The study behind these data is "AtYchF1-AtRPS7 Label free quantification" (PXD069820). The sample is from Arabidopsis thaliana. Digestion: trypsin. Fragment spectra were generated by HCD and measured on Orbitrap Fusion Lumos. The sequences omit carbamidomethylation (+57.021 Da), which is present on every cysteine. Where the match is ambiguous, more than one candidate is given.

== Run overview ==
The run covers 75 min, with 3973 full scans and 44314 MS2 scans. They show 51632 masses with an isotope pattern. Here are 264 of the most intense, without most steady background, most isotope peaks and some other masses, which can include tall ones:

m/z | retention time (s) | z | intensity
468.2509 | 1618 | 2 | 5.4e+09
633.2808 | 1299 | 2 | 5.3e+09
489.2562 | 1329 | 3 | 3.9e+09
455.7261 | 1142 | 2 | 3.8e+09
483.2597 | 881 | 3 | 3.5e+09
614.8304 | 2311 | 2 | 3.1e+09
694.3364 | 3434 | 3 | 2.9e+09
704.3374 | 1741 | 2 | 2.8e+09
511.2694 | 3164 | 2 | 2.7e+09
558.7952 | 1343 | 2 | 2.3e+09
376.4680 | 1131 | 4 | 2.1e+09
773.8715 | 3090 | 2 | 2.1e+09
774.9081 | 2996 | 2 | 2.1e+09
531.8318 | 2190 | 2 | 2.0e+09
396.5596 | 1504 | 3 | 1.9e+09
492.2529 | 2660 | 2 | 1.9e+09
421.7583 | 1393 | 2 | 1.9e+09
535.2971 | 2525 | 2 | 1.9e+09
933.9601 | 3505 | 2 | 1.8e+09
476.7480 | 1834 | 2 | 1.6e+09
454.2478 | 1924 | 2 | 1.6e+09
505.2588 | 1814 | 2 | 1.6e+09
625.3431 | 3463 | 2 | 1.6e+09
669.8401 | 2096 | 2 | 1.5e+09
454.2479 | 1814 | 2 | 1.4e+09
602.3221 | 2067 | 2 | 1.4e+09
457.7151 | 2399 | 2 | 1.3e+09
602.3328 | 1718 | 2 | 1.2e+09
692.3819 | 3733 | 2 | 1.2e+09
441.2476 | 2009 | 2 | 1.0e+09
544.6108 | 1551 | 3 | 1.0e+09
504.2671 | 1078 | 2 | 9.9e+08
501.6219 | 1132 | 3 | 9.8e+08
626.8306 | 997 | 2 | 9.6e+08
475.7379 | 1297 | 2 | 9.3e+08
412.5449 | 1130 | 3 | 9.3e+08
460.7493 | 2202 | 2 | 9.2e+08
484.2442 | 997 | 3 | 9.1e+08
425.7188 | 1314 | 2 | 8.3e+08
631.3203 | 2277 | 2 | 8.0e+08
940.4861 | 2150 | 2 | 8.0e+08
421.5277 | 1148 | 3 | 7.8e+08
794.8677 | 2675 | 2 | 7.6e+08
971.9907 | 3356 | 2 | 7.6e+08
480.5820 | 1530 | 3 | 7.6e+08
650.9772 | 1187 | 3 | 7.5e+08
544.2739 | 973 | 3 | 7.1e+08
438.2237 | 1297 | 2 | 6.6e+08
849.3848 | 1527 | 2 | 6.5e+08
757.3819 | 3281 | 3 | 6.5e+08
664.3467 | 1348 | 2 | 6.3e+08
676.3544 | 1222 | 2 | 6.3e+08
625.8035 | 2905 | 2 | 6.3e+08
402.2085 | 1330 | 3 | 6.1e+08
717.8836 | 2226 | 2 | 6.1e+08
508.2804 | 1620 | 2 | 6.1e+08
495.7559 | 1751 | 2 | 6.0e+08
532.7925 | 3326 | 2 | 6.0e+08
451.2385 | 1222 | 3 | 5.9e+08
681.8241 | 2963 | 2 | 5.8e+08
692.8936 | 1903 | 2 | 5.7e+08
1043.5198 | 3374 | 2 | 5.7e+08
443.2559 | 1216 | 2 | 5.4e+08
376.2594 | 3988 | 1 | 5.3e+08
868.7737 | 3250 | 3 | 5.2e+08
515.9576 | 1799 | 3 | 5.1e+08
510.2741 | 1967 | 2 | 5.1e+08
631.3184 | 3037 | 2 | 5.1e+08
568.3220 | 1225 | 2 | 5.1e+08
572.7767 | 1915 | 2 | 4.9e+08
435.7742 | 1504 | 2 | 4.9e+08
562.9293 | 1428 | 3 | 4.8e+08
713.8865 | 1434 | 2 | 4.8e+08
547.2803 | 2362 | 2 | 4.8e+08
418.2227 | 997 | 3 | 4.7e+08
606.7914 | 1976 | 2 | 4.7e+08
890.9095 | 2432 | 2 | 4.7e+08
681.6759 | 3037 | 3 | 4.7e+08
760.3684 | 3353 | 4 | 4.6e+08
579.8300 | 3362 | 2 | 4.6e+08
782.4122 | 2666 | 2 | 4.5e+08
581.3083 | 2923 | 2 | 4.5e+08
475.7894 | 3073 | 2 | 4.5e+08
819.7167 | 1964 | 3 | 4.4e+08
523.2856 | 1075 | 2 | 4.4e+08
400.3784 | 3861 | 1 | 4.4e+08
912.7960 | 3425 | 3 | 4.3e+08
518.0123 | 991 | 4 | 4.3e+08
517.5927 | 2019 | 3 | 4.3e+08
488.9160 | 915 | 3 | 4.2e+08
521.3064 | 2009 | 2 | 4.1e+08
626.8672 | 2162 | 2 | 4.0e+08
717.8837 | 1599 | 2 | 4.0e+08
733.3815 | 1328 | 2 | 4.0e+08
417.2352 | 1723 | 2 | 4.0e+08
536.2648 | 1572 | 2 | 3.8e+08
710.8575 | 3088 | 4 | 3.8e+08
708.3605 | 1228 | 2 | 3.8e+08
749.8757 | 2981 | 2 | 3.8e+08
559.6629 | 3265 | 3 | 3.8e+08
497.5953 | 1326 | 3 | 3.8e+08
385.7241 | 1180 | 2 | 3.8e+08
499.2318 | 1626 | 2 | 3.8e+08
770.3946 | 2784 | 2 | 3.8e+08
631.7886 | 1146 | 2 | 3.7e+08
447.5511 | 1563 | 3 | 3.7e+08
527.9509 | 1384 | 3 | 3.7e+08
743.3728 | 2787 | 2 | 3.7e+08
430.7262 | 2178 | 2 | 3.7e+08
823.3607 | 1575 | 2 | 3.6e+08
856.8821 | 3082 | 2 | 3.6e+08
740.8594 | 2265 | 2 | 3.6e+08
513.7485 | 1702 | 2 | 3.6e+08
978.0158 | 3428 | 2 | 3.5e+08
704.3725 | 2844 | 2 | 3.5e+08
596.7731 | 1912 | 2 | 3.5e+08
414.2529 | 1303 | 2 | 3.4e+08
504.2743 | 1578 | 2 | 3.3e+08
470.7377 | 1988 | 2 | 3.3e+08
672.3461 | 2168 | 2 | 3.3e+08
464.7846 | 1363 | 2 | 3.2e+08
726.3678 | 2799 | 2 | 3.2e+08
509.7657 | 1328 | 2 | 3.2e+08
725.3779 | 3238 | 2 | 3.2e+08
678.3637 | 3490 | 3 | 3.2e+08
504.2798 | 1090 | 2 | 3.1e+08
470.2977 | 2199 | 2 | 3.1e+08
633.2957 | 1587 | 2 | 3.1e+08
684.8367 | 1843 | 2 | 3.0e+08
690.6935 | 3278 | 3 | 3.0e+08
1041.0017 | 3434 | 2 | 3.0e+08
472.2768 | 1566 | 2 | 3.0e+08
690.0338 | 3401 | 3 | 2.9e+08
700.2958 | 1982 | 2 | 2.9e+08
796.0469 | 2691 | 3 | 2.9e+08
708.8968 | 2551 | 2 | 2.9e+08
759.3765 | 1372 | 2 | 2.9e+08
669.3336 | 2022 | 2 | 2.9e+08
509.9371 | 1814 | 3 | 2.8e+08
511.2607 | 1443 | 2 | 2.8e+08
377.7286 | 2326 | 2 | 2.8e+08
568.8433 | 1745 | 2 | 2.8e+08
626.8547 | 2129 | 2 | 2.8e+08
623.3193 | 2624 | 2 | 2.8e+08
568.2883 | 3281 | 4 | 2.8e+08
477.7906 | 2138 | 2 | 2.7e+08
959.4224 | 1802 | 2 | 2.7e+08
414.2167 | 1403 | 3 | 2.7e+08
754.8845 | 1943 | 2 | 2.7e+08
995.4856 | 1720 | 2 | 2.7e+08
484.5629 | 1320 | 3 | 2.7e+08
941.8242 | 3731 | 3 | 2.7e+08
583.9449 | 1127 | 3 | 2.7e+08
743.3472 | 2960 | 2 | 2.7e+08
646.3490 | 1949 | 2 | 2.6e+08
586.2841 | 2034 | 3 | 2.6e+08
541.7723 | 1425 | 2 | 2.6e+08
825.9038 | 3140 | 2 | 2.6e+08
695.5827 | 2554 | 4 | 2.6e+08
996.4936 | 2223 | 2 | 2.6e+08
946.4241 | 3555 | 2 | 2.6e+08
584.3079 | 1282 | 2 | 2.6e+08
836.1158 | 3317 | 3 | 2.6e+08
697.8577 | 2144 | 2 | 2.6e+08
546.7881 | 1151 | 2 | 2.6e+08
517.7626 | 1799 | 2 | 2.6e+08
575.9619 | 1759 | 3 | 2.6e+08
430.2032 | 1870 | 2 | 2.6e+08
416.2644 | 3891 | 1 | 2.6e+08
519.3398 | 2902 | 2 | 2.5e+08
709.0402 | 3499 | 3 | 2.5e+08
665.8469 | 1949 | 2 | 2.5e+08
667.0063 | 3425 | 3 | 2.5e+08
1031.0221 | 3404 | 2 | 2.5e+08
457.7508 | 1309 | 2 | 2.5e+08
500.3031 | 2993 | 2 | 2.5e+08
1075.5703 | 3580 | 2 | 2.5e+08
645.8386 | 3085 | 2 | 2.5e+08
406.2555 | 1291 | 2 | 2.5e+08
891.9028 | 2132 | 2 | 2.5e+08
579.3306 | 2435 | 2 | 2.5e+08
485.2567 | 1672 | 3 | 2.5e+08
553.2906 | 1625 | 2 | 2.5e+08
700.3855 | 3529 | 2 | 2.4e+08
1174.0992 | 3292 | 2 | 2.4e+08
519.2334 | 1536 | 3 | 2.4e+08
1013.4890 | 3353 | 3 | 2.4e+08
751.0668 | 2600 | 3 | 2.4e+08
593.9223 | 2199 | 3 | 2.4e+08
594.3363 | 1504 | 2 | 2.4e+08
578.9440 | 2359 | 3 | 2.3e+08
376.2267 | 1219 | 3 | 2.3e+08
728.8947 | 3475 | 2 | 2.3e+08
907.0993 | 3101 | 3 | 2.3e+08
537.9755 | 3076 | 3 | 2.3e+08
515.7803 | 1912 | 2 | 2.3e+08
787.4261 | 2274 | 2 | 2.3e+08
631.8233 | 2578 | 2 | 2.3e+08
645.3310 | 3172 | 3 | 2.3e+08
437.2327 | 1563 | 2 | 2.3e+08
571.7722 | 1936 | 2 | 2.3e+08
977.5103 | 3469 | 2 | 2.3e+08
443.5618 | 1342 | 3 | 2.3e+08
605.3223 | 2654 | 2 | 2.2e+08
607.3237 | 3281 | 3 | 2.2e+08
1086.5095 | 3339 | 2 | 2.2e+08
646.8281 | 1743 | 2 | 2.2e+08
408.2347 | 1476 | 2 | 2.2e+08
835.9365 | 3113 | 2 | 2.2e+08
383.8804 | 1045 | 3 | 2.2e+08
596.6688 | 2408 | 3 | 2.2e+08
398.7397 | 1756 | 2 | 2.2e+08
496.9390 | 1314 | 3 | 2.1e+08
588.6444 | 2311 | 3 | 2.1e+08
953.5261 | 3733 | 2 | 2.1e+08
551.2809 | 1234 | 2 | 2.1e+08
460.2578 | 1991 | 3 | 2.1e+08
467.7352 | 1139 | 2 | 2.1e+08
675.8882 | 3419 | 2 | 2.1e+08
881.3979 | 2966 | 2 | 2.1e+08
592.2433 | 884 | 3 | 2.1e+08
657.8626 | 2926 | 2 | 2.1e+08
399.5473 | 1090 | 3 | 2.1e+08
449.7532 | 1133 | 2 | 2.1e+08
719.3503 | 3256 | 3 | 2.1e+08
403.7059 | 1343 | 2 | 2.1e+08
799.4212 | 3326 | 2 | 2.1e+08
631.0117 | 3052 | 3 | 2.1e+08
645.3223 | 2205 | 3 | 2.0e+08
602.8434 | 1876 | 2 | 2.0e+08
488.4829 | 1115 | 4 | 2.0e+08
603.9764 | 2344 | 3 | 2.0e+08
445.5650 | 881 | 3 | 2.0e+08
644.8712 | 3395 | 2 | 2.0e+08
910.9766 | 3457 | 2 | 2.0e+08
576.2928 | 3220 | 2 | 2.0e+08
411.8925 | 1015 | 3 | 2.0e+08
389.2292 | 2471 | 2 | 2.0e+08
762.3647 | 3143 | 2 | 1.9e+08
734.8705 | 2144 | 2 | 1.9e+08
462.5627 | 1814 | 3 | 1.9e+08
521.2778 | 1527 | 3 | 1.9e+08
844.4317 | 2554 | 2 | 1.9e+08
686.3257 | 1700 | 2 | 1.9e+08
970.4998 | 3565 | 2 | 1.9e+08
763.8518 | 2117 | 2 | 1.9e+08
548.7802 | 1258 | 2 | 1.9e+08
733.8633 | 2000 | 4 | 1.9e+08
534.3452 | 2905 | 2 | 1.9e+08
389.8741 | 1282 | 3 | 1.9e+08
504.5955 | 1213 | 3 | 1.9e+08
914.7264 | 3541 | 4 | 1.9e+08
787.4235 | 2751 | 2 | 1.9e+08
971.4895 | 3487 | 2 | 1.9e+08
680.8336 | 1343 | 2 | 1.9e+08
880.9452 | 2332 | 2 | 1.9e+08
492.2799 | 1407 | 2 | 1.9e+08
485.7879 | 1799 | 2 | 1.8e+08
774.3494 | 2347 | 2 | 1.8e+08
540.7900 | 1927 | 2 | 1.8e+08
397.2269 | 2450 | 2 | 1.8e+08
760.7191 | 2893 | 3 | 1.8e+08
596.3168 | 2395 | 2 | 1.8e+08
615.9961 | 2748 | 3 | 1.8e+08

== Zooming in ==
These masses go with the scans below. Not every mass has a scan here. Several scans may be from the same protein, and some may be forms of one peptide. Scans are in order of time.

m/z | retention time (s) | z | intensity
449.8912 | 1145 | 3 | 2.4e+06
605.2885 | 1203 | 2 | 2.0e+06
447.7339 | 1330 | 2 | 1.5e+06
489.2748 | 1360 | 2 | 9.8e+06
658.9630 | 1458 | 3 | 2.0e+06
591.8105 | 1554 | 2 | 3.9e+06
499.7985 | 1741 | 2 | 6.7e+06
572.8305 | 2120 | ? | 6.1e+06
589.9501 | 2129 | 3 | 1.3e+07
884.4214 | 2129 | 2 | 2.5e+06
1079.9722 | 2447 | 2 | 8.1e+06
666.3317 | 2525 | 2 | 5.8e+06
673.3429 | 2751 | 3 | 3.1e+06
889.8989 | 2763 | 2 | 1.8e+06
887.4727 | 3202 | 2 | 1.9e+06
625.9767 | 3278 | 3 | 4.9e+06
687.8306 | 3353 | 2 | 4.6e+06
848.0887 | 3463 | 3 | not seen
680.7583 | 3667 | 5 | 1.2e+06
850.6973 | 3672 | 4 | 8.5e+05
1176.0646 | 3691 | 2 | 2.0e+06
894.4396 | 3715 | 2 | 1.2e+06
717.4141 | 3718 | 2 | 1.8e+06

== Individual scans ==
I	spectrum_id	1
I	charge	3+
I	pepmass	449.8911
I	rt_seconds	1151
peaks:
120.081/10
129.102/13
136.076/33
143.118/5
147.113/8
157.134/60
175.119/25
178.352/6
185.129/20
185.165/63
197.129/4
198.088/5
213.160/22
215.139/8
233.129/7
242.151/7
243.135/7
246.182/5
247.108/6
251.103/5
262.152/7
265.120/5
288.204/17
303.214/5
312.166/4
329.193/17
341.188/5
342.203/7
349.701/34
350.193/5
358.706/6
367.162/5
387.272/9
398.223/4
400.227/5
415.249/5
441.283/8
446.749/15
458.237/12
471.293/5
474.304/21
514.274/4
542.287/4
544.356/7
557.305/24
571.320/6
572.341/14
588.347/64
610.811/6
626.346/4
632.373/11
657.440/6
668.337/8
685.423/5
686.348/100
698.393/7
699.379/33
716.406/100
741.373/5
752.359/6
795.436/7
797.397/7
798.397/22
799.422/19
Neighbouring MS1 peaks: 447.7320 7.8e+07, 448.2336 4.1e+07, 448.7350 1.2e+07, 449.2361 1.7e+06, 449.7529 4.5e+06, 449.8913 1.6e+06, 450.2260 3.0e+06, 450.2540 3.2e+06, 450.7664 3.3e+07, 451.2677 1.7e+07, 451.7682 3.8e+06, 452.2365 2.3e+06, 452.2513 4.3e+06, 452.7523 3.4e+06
Fragment assignments: 136.076 imm. Y, 175.119 y1, 265.120 a2, 303.214 y2, 398.223 y6++, 446.749 y7++, 632.373 y5, 795.436 y6
ID: EYYPYTVEKR
Match confidence: probable, 90%
Protein: Outer envelope pore protein 16-3, chloroplastic/mitochondrial (OEP163, O48528)
Probable second peptide in the scan: VIEVEGPR (2+, m/z 449.75): 213.160 b2, 329.193 y3, 342.203 b3, 458.237 y4, 557.305 y5, 686.348 y6

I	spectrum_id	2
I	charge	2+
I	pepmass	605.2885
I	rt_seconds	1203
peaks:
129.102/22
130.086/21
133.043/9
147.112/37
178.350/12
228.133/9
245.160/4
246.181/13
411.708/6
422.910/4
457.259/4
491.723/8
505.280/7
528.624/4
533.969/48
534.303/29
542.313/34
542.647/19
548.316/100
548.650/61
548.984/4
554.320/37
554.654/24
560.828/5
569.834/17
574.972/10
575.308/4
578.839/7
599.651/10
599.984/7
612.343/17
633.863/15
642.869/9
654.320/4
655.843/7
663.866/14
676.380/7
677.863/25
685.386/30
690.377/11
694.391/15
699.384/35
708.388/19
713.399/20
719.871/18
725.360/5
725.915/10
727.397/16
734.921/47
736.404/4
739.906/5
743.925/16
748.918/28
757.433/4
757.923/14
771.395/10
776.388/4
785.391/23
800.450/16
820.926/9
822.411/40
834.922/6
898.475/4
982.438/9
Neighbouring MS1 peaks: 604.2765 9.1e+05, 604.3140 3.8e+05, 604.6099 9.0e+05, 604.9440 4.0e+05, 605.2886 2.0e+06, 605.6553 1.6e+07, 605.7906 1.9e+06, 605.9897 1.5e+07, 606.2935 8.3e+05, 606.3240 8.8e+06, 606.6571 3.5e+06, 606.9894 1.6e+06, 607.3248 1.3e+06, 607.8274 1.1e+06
Fragment assignments: 133.043 imm. C(cam), 228.133 b3, 411.708 y8++, 491.723 y9++, 654.320 y6, 725.360 y7, 822.411 y8, 982.438 y9
ID: GAVCPASSTFGR
Match confidence: likely, 75%
Protein: Probable inactive beta-glucosidase 25 (BGLU25, O82772), if the peptide is right

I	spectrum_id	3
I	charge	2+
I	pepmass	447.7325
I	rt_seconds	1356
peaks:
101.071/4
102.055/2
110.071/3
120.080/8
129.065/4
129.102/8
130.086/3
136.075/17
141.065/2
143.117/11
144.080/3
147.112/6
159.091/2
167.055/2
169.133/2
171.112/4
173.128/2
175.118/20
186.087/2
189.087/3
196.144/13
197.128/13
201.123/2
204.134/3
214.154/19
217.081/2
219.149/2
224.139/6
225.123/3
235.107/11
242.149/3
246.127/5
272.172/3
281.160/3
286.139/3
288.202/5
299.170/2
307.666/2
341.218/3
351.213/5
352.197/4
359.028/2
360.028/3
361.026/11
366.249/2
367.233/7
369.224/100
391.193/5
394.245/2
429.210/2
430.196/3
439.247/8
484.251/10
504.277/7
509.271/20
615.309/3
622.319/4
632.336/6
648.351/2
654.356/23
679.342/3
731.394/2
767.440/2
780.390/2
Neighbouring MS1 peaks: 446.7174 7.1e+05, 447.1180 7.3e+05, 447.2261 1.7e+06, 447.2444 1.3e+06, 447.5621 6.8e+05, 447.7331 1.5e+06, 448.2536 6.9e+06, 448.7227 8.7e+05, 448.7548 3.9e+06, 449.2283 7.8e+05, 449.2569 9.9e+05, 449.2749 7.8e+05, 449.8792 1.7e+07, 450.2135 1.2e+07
Fragment assignments: 102.055 imm. E, 129.102 y1-H2O, 130.086 y1-NH3, 136.075 imm. Y, 147.112 y1, 391.193 b3, 504.277 b4, 615.309 b5-H2O, 731.394 y6
ID: YNIIEDK
Match confidence: unlikely, 30%
Protein: Flavin mononucleotide hydrolase 1, chloroplatic (FHY1, Q84VZ1), if the peptide is right
Probable second peptide in the scan: QIGIDPPR (2+, m/z 448.25): 175.118 y1, 242.149 b2, 272.172 y2, 299.170 b3, 369.224 y3, 484.251 y4, 654.356 y6, 767.440 y7

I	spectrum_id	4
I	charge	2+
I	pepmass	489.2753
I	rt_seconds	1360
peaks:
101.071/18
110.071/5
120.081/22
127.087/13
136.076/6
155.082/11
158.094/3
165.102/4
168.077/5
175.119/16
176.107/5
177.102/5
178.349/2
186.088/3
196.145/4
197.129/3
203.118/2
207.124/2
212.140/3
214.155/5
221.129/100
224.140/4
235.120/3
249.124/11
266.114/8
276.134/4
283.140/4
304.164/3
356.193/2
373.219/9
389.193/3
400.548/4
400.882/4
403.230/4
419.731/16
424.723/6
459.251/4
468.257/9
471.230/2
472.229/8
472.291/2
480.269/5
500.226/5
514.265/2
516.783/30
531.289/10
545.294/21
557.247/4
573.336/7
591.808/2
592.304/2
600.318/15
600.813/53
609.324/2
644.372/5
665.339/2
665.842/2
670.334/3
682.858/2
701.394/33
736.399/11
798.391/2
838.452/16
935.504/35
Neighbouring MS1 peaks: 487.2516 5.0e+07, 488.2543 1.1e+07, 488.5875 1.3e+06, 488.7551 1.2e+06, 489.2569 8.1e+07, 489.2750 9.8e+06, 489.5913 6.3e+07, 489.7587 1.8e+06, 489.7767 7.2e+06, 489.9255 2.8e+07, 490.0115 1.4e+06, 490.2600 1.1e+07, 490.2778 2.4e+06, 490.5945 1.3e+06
Fragment assignments: 101.071 a1, 136.076 imm. Y, 158.094 y1-NH3, 175.119 y1, 214.155 a2, 224.140 b2-H2O, 356.193 y3-NH3, 373.219 y3, 472.291 y4, 480.269 prec-H2O++, 573.336 y5, 736.399 y6
ID: QLYTVPTR
Match confidence: probable, 90%
Protein: Myrosinase 1 (TGG1, P37702) (or a close relative)

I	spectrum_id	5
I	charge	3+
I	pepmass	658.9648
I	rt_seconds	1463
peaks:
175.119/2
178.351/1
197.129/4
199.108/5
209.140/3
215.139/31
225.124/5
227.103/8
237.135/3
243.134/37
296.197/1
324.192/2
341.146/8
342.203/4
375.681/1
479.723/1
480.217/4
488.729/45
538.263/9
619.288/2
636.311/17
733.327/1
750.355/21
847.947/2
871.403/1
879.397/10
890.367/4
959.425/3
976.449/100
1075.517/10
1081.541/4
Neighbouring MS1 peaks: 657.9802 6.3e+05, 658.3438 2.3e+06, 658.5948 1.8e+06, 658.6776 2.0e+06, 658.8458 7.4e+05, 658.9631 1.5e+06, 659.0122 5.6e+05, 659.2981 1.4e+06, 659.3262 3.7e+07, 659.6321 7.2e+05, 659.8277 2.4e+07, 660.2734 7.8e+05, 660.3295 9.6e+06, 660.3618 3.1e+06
Fragment assignments: 175.119 y1, 871.403 y7
ID: QENWSLSCVSHNETQR
Match confidence: possible, 60%
Protein: Protoporphyrinogen oxidase 2, chloroplastic/mitochondrial (PPOX2, Q8S9J1), if the peptide is right
Probable second peptide in the scan: EIVPENPNSYR (2+, m/z 659.33): 243.134 b2, 342.203 b3, 636.311 y5, 750.355 y6, 879.397 y7, 976.449 y8, 1075.517 y9

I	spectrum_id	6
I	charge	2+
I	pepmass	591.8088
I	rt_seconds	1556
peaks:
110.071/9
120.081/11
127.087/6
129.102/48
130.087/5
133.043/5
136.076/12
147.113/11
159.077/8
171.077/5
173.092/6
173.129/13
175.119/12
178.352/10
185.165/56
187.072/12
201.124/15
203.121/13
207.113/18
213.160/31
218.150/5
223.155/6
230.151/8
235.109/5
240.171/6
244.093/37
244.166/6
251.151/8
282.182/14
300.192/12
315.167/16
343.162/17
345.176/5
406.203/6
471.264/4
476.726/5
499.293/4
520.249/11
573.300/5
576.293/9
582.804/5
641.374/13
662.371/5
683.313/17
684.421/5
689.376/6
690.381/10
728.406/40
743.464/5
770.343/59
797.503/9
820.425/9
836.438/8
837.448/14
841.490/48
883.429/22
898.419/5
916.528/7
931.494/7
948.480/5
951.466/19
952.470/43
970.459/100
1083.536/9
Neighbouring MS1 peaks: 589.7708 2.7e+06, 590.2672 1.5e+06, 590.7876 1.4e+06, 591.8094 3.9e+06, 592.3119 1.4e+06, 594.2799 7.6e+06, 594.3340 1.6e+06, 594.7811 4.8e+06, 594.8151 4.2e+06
Fragment assignments: 136.076 imm. Y, 175.119 y1, 185.165 a2, 213.160 b2, 282.182 b3-H2O, 300.192 b3, 406.203 y4, 476.726 y9-H2O++, 520.249 y5, 582.804 prec-H2O++, 683.313 y6, 770.343 y7, 883.429 y8, 970.459 y9, 1083.536 y10
ID: VLSLSYNSGSR
Match confidence: confident, 99%
Protein: Protoporphyrinogen oxidase 2, chloroplastic/mitochondrial (PPOX2, Q8S9J1)

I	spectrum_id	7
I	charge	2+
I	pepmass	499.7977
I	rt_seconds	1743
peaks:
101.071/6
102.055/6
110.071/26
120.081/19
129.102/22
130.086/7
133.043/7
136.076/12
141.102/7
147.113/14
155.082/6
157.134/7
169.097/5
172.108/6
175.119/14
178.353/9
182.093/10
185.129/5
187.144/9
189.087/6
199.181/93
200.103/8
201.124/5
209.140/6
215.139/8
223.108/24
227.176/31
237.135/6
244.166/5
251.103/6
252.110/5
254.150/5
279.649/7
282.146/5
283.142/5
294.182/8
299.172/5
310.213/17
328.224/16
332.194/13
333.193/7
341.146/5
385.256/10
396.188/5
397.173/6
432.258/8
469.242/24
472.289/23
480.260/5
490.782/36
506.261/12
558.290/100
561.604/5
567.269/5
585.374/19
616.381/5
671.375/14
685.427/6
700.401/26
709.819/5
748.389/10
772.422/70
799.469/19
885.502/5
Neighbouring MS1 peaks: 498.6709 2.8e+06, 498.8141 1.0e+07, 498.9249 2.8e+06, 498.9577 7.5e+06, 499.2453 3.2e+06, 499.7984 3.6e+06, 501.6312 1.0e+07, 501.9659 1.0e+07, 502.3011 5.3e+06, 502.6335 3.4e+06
Fragment assignments: 102.055 imm. E, 187.144 int. IT-CO, 199.181 a2, 201.124 y2-NH3, 215.139 int. IT, 227.176 b2, 279.649 y6++, 310.213 b3-H2O, 328.224 b3, 332.194 y4, 341.146 int. PEGG, 469.242 int. PEGGK, 558.290 y6, 671.375 y7, 772.422 y8, 885.502 y9
ID: LITLPEGGKA
Match confidence: confident, 99%
Protein: PGR5-like protein 1B, chloroplastic (PGRL1B, Q8GYC7)
Probable second peptide in the scan: QAVDISPLR (2+, m/z 499.79): 175.119 y1, 200.103 b2, 299.172 b3, 385.256 y3, 472.289 y4, 585.374 y5, 700.401 y6, 799.469 y7

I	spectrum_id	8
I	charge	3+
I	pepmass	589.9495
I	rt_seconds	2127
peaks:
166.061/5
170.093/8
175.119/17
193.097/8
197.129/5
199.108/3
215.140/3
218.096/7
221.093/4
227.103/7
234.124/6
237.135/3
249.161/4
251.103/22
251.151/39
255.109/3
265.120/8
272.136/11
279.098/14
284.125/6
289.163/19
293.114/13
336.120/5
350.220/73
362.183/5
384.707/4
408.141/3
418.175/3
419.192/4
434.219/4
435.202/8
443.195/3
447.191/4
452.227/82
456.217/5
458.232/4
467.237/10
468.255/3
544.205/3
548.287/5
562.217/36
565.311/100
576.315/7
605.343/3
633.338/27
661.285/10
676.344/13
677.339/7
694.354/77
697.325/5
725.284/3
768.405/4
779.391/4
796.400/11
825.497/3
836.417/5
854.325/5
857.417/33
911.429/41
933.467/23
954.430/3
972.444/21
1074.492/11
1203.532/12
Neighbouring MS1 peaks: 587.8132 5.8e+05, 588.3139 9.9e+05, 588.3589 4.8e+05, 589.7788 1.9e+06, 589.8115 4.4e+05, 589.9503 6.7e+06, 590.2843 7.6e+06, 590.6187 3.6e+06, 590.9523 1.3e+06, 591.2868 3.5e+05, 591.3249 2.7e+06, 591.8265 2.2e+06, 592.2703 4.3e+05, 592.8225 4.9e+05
Fragment assignments: 175.119 y1, 193.097 int. GY-CO, 197.129 int. VP, 199.108 int. PE-CO, 221.093 int. GY, 227.103 int. PE, 237.135 int. HV, 251.103 int. YD-CO, 251.151 b2, 265.120 int. YE-CO, 272.136 y2-NH3, 279.098 int. YD, 284.125 int. PEG, 289.163 y2, 293.114 int. YE, 336.120 int. GYD, 350.220 b3, 408.141 int. DYE, 435.202 y3-NH3, 447.191 int. PEGY, 452.227 y3, 456.217 b8++, 548.287 y4-NH3, 562.217 int. PEGYD, 565.311 y4, 576.315 b5, 605.343 a6, 633.338 b6, 661.285 y10++, 676.344 y5-H2O, 694.354 y5, 725.284 int. PEGYDY, 768.405 a7, 796.400 b7, 857.417 y6, 911.429 b8, 954.430 y7-H2O, 972.444 y7, 1074.492 b9, 1203.532 b10
ID: IHVPEGYDYELYNR
Match confidence: confident, 99%
Protein: UDP-arabinopyranose mutase 2 (RGP2, Q9LFW1)
Probable second peptide in the scan: NMPGTIMAMGR (2+, m/z 589.78): 434.219 y4, 779.391 y7, 836.417 y8, 933.467 y9

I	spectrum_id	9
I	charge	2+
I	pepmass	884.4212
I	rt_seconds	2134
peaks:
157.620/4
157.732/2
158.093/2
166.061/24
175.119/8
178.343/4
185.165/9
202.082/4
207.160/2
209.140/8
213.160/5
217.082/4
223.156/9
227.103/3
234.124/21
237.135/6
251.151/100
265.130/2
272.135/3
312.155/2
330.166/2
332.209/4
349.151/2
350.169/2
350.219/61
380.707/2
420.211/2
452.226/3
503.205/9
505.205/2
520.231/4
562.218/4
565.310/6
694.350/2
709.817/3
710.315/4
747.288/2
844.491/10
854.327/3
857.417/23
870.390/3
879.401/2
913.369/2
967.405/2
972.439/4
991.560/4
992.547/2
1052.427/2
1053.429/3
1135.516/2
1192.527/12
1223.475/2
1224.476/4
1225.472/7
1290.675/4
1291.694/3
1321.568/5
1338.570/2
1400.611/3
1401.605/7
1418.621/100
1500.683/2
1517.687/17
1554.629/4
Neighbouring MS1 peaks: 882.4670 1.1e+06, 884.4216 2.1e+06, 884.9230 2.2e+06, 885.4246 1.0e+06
The same neutral mass as scan 8, in a different charge state and at about the same time. Recurring here: that scan's b2, b3, y1, y3, y4, y5, y6 and y7.
Fragment assignments: 158.093 y1-NH3, 175.119 y1, 209.140 int. HV-CO, 223.156 a2, 227.103 int. PE, 237.135 int. HV, 251.151 b2, 272.135 y2-NH3, 332.209 b3-H2O, 350.219 b3, 452.226 y3, 562.218 int. PEGYD, 565.310 y4, 694.350 y5, 709.817 y11++, 710.315 y11++ 13C, 857.417 y6, 972.439 y7, 1135.516 y8, 1192.527 y9, 1321.568 y10, 1400.611 y11-H2O, 1401.605 y11-NH3, 1418.621 y11, 1517.687 y12
ID: IHVPEGYDYELYNR
Match confidence: confident, 99%
Protein: UDP-arabinopyranose mutase 2 (RGP2, Q9LFW1)

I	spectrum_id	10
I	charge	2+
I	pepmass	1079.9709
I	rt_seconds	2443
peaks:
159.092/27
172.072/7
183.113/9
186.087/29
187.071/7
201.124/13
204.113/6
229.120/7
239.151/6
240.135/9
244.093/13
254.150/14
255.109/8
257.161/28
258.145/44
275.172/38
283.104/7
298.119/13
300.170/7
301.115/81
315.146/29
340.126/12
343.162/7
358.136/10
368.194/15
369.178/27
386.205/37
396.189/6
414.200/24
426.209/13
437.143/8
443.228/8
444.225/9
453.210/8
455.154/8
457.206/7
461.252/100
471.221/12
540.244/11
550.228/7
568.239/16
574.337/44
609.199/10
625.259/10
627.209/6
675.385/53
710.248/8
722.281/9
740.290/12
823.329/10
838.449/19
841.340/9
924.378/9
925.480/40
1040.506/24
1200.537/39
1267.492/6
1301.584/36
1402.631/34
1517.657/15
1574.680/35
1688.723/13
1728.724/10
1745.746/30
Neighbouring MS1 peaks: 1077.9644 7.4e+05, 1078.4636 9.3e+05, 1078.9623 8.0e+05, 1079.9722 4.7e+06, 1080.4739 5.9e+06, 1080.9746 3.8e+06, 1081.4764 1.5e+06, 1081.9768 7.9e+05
Fragment assignments: 159.092 imm. W, 172.072 int. GN, 186.087 b3, 187.071 int. AD, 201.124 int. DL-CO, 229.120 int. DL, 244.093 int. GAD, 257.161 y2-H2O, 258.145 y2-NH3, 275.172 y2, 283.104 b4-H2O, 300.170 int. LW, 301.115 b4, 315.146 int. WQ, 386.205 a5, 396.189 b5-H2O, 414.200 b5, 443.228 a6, 444.225 y3-NH3, 453.210 b6-H2O, 461.252 y3, 471.221 b6, 568.239 b7-NH3, 574.337 y4, 625.259 b8-NH3, 675.385 y5, 740.290 b9-NH3, 838.449 y6, 841.340 b10-NH3, 925.480 y7, 1040.506 y8, 1200.537 y9, 1301.584 y10, 1402.631 y11, 1517.657 y12, 1574.680 y13, 1688.723 y14, 1728.724 y15-NH3, 1745.746 y15
ID: GGADLGNGDTTCDSYTLWQK
Match confidence: confident, 99%
Protein: Myrosinase 1 (TGG1, P37702)

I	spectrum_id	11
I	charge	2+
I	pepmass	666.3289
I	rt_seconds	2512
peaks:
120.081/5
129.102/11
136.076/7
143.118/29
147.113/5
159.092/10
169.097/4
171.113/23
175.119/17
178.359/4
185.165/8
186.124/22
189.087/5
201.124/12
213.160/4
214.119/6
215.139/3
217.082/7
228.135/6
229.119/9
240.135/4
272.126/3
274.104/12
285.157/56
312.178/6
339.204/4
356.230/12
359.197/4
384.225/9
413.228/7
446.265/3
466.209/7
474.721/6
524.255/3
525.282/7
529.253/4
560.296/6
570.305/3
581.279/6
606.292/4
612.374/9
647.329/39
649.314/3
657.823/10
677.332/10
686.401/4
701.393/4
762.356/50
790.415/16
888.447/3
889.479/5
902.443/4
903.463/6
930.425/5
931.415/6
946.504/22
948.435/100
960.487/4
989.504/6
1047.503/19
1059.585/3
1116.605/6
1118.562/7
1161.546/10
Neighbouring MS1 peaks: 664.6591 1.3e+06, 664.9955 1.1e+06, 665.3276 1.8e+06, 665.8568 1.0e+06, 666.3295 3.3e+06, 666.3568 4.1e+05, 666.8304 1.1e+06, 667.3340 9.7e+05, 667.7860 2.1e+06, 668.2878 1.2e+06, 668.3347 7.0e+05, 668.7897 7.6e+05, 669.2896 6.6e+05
Fragment assignments: 120.081 imm. F, 143.118 a2, 159.092 imm. W, 171.113 b2, 175.119 y1, 186.124 int. NV-CO, 214.119 int. NV, 228.135 int. LN, 285.157 b3, 312.178 y2, 356.230 a4, 384.225 b4, 413.228 y3, 466.209 y7-NH3++, 474.721 y7++, 524.255 y8++, 560.296 y4, 570.305 b5, 581.279 y9++, 647.329 y5, 657.823 prec-NH3++, 762.356 y6, 930.425 y7-H2O, 931.415 y7-NH3, 948.435 y7, 1047.503 y8, 1161.546 y9
ID: GLNVWDSFTHR
Match confidence: confident, 99%
Protein: Myrosinase 1 (TGG1, P37702)

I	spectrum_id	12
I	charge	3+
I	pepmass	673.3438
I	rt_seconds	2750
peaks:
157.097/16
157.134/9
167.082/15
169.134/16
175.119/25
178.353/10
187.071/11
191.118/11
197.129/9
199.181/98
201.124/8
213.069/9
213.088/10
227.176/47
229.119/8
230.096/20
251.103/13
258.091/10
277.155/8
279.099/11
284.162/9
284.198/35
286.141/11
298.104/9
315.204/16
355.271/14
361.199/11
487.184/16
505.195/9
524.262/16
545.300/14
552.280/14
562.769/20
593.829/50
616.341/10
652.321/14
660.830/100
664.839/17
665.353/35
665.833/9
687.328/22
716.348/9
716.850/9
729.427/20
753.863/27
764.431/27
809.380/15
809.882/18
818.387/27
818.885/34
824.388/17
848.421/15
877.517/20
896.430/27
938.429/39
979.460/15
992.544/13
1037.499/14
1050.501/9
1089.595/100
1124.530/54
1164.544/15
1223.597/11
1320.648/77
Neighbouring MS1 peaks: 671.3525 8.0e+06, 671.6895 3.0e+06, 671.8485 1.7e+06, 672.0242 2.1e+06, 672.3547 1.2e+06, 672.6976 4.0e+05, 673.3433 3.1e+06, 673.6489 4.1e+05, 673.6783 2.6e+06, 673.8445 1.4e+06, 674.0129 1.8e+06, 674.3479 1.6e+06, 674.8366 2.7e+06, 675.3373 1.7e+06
Fragment assignments: 157.097 int. GV, 169.134 int. PV-CO, 175.119 y1, 187.071 int. EG, 197.129 int. PV, 199.181 a2, 201.124 int. VE-CO, 227.176 b2, 229.119 int. VE, 284.162 int. PVS, 284.198 b3, 286.141 int. GVE, 361.199 y2, 524.262 y3, 562.769 y8++, 652.321 y10-NH3++, 660.830 y10++, 687.328 y4, 716.348 y11-H2O++, 716.850 y11-H2O++ 13C, 753.863 y12++, 809.380 y13-H2O++, 809.882 y13-H2O++ 13C, 818.387 y13++, 818.885 y13++ 13C, 824.388 y5, 896.430 y15++, 938.429 y6, 1037.499 y7, 1124.530 y8, 1223.597 y9, 1320.648 y10
ID: LLGVEGEPVSVNHYYWR
Match confidence: confident, 99%
Protein: Protoporphyrinogen oxidase 2, chloroplastic/mitochondrial (PPOX2, Q8S9J1)

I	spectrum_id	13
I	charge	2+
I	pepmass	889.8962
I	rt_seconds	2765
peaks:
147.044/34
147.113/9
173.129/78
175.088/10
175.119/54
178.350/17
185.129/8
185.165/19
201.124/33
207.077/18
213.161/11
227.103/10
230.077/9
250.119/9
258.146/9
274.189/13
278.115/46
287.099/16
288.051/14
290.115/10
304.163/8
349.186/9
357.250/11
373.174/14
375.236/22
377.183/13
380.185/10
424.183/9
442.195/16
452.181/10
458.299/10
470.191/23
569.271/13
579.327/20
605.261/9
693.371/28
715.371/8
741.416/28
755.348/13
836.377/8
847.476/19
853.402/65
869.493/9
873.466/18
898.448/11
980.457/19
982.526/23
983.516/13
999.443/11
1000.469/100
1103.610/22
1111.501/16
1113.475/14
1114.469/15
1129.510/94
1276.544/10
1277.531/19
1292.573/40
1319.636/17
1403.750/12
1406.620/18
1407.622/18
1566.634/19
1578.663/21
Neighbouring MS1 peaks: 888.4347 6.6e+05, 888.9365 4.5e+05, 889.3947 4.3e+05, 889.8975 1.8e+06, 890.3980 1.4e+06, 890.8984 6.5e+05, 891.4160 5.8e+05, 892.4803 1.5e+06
Fragment assignments: 173.129 a2, 175.119 y1, 201.124 b2, 230.077 int. DN, 250.119 int. NY-CO, 258.146 b3, 274.189 y2, 278.115 int. NY, 287.099 int. GDN, 373.174 b4, 375.236 y3, 470.191 b5-NH3, 579.327 y5, 693.371 y6, 836.377 y7-NH3, 853.402 y7, 1000.469 y8, 1111.501 y9-H2O, 1129.510 y9, 1292.573 y10, 1406.620 y11, 1407.622 y11 13C, 1578.663 y13
ID: SLGDNYEFCNGFTVR
Match confidence: confident, 99%
Protein: Myrosinase 1 (TGG1, P37702)

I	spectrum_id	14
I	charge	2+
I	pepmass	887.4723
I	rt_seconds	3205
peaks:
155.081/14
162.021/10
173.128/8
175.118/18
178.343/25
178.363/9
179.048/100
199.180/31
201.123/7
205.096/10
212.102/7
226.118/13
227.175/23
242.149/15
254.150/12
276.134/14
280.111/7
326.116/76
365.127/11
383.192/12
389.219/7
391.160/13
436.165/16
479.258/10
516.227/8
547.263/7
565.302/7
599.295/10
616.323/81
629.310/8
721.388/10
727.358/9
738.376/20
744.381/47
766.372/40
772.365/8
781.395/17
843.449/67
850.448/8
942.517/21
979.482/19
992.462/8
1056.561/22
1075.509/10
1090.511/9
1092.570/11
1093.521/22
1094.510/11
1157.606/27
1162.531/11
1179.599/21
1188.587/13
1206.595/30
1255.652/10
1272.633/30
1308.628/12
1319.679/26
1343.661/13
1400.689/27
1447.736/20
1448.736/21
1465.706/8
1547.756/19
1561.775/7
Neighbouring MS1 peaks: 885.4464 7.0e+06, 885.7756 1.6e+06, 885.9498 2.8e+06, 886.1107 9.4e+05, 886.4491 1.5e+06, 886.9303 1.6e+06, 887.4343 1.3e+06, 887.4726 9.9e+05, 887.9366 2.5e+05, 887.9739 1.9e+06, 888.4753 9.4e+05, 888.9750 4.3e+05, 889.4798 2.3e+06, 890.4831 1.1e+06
Fragment assignments: 175.118 y1, 565.302 y4, 721.388 y6, 781.395 y14++, 850.448 y7, 979.482 y8, 1092.570 y9, 1179.599 y10, 1308.628 y11, 1319.679 b13-H2O, 1561.775 y14
ID: VLPGVESIEEGVQVYR
Match confidence: probable, 90%
Protein: ASCH domain-containing protein (At3g03320, A0A654F3P9)

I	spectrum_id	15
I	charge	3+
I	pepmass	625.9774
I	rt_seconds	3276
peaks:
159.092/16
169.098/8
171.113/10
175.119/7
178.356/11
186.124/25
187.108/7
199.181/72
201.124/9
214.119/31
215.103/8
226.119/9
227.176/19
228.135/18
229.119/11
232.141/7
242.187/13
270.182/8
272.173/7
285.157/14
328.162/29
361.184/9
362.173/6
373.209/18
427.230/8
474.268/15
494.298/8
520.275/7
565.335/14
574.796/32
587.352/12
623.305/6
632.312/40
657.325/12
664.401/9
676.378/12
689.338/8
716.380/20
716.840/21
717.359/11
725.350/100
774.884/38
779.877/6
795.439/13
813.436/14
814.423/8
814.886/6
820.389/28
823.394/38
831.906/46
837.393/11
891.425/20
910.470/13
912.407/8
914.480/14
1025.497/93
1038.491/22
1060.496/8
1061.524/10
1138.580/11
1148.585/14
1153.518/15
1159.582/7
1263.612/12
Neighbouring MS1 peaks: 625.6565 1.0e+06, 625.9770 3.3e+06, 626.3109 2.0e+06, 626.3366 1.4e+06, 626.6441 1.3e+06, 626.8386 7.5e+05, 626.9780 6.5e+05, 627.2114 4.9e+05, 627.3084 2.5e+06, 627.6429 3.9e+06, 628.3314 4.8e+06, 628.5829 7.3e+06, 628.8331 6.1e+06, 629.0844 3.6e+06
Fragment assignments: 159.092 imm. W, 186.124 a2, 187.108 y3++, 214.119 b2, 228.135 int. LN, 328.162 b3, 373.209 y3, 427.230 b4, 520.275 y4, 574.796 y9++, 623.305 y10-H2O++, 632.312 y10++, 676.378 y5, 716.840 y11-NH3++, 725.350 y11++, 774.884 y12++, 813.436 y6, 823.394 y13-NH3++, 831.906 y13++, 914.480 y7, 1148.585 y9, 1263.612 y10
ID: [Carbamyl]-GLNVWDSFTHRFPEK
Match confidence: likely, 70%
Protein: Myrosinase 1 (TGG1, P37702), if the peptide is right

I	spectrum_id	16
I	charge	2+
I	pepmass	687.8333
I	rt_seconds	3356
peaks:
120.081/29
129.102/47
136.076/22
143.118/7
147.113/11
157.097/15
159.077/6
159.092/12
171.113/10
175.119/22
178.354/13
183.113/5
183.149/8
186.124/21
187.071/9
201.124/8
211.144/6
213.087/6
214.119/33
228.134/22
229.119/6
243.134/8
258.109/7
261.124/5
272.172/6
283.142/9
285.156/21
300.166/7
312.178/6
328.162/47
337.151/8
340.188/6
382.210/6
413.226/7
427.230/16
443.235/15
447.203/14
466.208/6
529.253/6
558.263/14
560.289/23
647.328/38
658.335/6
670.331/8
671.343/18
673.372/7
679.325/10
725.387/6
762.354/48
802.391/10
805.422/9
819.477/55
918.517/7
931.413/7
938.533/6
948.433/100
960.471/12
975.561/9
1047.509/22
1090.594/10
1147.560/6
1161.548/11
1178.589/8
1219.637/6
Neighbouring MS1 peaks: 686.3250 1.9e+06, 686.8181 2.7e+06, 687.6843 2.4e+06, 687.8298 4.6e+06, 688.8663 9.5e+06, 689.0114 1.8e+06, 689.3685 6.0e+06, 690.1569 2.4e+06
Against scan 11, this peptide measures about 43.01 Da heavier. Shared peaks include that scan's y2, y3, y4, y5, y6, y7, y8 and y9. Moved by the same mass: scan 11's b2 to 214.119, b3 to 328.162, b4 to 427.230.
Fragment assignments: 120.081 imm. F, 159.092 imm. W, 175.119 y1, 186.124 a2, 214.119 b2, 228.134 int. LN, 300.166 a3, 312.178 y2, 328.162 b3, 413.226 y3, 427.230 b4, 466.208 y7-NH3++, 560.289 y4, 647.328 y5, 679.325 prec-NH3++, 762.354 y6, 931.413 y7-NH3, 948.433 y7, 1047.509 y8, 1161.548 y9
ID: [Carbamyl]-GLNVWDSFTHR
Match confidence: probable, 90%
Protein: Myrosinase 1 (TGG1, P37702)

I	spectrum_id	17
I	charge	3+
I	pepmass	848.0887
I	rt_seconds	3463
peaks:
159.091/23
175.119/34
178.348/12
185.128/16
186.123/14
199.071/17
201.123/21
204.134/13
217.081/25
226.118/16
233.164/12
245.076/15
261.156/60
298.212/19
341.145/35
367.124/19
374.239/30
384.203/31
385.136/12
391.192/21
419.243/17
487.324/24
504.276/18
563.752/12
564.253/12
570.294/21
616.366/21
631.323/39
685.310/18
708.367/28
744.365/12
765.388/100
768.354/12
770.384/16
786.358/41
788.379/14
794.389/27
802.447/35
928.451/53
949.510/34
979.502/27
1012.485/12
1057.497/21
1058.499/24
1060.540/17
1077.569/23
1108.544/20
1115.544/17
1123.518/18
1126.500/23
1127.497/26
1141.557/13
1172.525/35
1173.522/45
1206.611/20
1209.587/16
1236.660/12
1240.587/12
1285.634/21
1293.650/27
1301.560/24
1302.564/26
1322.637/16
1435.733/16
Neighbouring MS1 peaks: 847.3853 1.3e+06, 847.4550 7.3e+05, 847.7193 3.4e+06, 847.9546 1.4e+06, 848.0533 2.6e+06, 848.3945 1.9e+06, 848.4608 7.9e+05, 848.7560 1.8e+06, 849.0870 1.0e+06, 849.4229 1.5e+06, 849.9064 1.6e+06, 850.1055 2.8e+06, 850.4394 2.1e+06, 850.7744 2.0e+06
Fragment assignments: 159.091 imm. W, 175.119 y1, 233.164 a2, 261.156 b2, 419.243 y3, 631.323 y5, 770.384 b6-H2O, 788.379 b6, 794.389 y6, 979.502 y8, 1108.544 y9, 1123.518 b9, 1141.557 y19++, 1209.587 y10
ID: IFFHGWFMGPLTEGKYPDIMR
Match confidence: confident, 99%
Protein: Myrosinase 1 (TGG1, P37702)

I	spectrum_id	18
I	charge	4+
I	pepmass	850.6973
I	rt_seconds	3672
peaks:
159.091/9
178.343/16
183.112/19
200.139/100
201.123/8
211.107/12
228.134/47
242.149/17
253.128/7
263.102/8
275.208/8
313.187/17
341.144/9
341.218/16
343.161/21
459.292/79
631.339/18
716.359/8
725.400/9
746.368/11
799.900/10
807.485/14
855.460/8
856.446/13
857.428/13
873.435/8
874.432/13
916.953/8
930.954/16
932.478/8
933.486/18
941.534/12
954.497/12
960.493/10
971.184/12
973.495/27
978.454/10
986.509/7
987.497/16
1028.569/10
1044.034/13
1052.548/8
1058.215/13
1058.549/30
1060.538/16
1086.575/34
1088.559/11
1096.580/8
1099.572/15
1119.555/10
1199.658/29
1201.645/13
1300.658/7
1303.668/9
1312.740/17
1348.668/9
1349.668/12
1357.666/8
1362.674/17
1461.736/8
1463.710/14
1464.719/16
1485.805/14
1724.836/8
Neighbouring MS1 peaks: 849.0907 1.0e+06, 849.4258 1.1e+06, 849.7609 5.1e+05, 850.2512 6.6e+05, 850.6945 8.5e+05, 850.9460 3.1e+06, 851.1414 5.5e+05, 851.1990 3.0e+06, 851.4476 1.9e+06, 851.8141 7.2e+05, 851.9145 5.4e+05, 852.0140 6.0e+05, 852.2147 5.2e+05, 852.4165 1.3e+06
Fragment assignments: 159.091 imm. W, 200.139 a2, 211.107 b2-NH3, 228.134 b2, 242.149 int. LQ, 263.102 int. DF, 275.208 y2, 313.187 int. PSK, 341.218 int. IVQ, 343.161 b3, 459.292 y4, 631.339 y6, 725.400 y13++, 746.368 y7, 855.460 y15++, 874.432 y8, 973.495 y9, 1058.215 y26+++, 1058.549 y26+++ 13C, 1086.575 y10, 1199.658 y11, 1312.740 y12
ID: NLDFLEMWRPFLQPYHLIIVQDGDPSKK
Match confidence: probable, 90%
Protein: UDP-arabinopyranose mutase 2 (RGP2, Q9LFW1)

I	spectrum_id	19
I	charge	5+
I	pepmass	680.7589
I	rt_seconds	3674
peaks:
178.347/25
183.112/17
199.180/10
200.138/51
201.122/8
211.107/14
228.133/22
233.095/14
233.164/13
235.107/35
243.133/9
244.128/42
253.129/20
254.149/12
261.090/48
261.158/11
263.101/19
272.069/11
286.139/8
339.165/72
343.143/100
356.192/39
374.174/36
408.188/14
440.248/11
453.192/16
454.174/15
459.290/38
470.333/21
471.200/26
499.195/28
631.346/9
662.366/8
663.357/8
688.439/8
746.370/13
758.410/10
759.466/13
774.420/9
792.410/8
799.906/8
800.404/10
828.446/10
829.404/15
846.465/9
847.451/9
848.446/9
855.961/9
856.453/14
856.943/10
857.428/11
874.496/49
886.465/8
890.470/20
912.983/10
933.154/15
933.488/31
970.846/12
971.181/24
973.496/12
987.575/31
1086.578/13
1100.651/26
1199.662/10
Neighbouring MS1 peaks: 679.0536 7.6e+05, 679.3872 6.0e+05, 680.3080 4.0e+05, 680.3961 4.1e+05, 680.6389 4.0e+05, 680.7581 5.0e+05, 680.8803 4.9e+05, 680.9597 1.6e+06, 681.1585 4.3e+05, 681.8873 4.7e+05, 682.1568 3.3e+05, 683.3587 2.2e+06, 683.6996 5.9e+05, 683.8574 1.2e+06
The same neutral mass as scan 18, in a different charge state and at about the same time. Recurring here: scan 18's b2, y4, y6, y7, y9, y10 and y11.
Fragment assignments: 200.138 a2, 211.107 b2-NH3, 228.133 b2, 459.290 y4, 631.346 y6, 746.370 y7, 846.465 y21+++, 933.154 y23+++, 933.488 y23+++ 13C, 970.846 y24+++, 971.181 y24+++ 13C, 973.496 y9, 1086.578 y10, 1199.662 y11
ID: NLDFLEMWRPFLQPYHLIIVQDGDPSKK
Match confidence: probable, 90%
Protein: UDP-arabinopyranose mutase 2 (RGP2, Q9LFW1)

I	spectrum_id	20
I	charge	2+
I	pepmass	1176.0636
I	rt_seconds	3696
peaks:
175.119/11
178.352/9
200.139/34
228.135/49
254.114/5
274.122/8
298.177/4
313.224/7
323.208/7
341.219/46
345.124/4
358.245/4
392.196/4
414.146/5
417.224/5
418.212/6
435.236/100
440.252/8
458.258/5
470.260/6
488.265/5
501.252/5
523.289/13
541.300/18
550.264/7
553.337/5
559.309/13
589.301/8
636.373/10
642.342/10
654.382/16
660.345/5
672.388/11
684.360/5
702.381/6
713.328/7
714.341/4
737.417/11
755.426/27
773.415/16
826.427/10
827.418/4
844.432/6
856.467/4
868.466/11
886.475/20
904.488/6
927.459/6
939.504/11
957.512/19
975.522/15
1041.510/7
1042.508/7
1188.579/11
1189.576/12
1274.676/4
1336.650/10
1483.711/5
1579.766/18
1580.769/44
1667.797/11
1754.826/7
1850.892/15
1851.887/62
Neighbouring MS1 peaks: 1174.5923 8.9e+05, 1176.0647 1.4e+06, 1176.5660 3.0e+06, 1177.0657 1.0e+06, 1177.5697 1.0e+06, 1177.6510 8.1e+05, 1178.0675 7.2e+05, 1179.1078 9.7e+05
Fragment assignments: 175.119 y1, 200.139 a2, 228.135 b2, 313.224 a3, 323.208 b3-H2O, 341.219 b3, 345.124 int. CPS, 392.196 int. PFF, 417.224 y3-H2O, 418.212 y3-NH3, 435.236 y3, 501.252 b4, 550.264 y4, 713.328 y5, 927.459 y7, 1041.510 y8, 1042.508 y8 13C, 1188.579 y9, 1189.576 y9 13C, 1579.766 y12, 1850.892 y15
ID: NLLCPSSPFFFNTLYDPYR
Match confidence: confident, 99%
Protein: UDP-arabinopyranose mutase 2 (RGP2, Q9LFW1)

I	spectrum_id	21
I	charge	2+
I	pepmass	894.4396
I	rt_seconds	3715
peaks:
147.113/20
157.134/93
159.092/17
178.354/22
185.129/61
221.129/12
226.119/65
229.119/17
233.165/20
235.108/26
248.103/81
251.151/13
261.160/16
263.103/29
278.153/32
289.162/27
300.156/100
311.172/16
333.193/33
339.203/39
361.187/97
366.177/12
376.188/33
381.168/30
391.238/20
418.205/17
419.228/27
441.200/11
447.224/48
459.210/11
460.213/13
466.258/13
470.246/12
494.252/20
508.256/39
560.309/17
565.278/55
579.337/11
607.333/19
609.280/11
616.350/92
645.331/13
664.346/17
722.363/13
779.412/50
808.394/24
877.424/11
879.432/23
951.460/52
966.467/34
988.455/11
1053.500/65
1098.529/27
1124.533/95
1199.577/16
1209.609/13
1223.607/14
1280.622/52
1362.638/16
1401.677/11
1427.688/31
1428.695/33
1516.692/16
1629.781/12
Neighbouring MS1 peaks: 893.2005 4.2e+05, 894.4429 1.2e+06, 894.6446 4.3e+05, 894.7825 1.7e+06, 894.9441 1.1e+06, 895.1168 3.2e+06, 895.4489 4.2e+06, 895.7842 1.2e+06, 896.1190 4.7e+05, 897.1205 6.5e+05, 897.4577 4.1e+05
Fragment assignments: 248.103 b2, 289.162 y3, 333.193 a3, 361.187 b3, 418.205 y4, 508.256 b4, 565.278 b5, 645.331 y6, 664.346 b6, 808.394 y7, 879.432 y8, 966.467 y9, 1053.500 y10, 1124.533 y11, 1223.607 y12, 1280.622 y13, 1427.688 y14, 1428.695 y14 13C
ID: [Carbamyl]-GFIFGVASSAYQVEGGR
Match confidence: probable, 90%
Protein: Myrosinase 1 (TGG1, P37702)

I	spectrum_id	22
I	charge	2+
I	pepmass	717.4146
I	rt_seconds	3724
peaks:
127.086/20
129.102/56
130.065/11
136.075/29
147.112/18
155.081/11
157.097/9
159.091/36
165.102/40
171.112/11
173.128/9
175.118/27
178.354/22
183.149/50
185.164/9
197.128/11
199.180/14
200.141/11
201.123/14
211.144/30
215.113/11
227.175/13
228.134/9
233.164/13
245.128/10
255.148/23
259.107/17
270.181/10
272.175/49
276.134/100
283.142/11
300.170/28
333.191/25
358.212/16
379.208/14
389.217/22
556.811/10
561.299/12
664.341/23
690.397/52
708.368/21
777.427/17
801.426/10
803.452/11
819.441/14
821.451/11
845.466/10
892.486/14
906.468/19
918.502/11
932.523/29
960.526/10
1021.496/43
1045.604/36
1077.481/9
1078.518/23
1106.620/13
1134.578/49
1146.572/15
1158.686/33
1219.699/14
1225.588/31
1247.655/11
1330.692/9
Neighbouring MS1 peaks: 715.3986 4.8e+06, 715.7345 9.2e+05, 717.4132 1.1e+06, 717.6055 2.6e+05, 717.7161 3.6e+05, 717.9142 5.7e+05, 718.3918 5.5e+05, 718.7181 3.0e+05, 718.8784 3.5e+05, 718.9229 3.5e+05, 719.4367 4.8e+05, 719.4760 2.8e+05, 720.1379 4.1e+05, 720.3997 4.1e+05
Fragment assignments: 129.102 y1-H2O, 147.112 y1, 159.091 imm. W, 259.107 b2-NH3, 276.134 b2, 333.191 y2, 358.212 int. PFL, 389.217 b3, 690.397 y5, 801.426 y6-H2O, 819.441 y6, 932.523 y7, 1045.604 y8, 1158.686 y9
ID: FQILLEPFLWK
Match confidence: confident, 99%
Protein: Protoporphyrinogen oxidase 2, chloroplastic/mitochondrial (PPOX2, Q8S9J1)

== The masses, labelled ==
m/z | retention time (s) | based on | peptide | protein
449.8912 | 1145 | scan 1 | EYYPYTVEKR | OEP163
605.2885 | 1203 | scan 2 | GAVCPASSTFGR (uncertain) | BGLU25, if the peptide is right
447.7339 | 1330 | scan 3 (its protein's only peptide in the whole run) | YNIIEDK (only a guess) | FHY1, if the peptide is right (rests on one peptide)
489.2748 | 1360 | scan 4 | QLYTVPTR | TGG1 (or a close relative)
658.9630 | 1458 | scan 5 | QENWSLSCVSHNETQR (uncertain) | PPOX2, if the peptide is right
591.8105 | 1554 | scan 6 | VLSLSYNSGSR | PPOX2
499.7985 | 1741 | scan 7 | LITLPEGGKA | PGRL1B
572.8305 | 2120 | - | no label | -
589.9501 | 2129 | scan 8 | IHVPEGYDYELYNR | RGP2
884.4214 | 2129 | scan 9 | IHVPEGYDYELYNR | RGP2
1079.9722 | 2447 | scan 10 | GGADLGNGDTTCDSYTLWQK | TGG1
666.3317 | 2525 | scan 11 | GLNVWDSFTHR | TGG1
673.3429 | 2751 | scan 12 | LLGVEGEPVSVNHYYWR | PPOX2
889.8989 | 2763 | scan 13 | SLGDNYEFCNGFTVR | TGG1
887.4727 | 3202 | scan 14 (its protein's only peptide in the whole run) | VLPGVESIEEGVQVYR | ASCH domain-containing protein (A0A654F3P9) (rests on one peptide)
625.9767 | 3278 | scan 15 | [Carbamyl]-GLNVWDSFTHRFPEK (uncertain) | TGG1, if the peptide is right
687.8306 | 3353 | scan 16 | [Carbamyl]-GLNVWDSFTHR | TGG1
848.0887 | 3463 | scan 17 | IFFHGWFMGPLTEGKYPDIMR | TGG1
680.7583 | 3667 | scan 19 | NLDFLEMWRPFLQPYHLIIVQDGDPSKK | RGP2
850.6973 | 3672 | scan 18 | NLDFLEMWRPFLQPYHLIIVQDGDPSKK | RGP2
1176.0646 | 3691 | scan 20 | NLLCPSSPFFFNTLYDPYR | RGP2
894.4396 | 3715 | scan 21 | [Carbamyl]-GFIFGVASSAYQVEGGR | TGG1
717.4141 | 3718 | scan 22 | FQILLEPFLWK | PPOX2

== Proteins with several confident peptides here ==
- Scans 4, 10, 11, 13, 16, 17 and 21: 6 peptides of Myrosinase 1 (TGG1, P37702). These scans cover residues 46-62, 65-75, 80-99, 205-212, 298-318 and 469-483 of its 541 residues. 1 of the peptides could also come from a close relative. Scan 15 may belong here too.
- Scans 6, 12 and 22: 3 peptides of Protoporphyrinogen oxidase 2, chloroplastic/mitochondrial (PPOX2, Q8S9J1). These scans cover residues 131-141, 268-278 and 422-438 of its 508 residues. Scan 5 may belong here too.
- Scans 8, 9, 18, 19 and 20: 3 peptides of UDP-arabinopyranose mutase 2 (RGP2, Q9LFW1). These scans cover residues 31-72 and 133-151 of its 360 residues.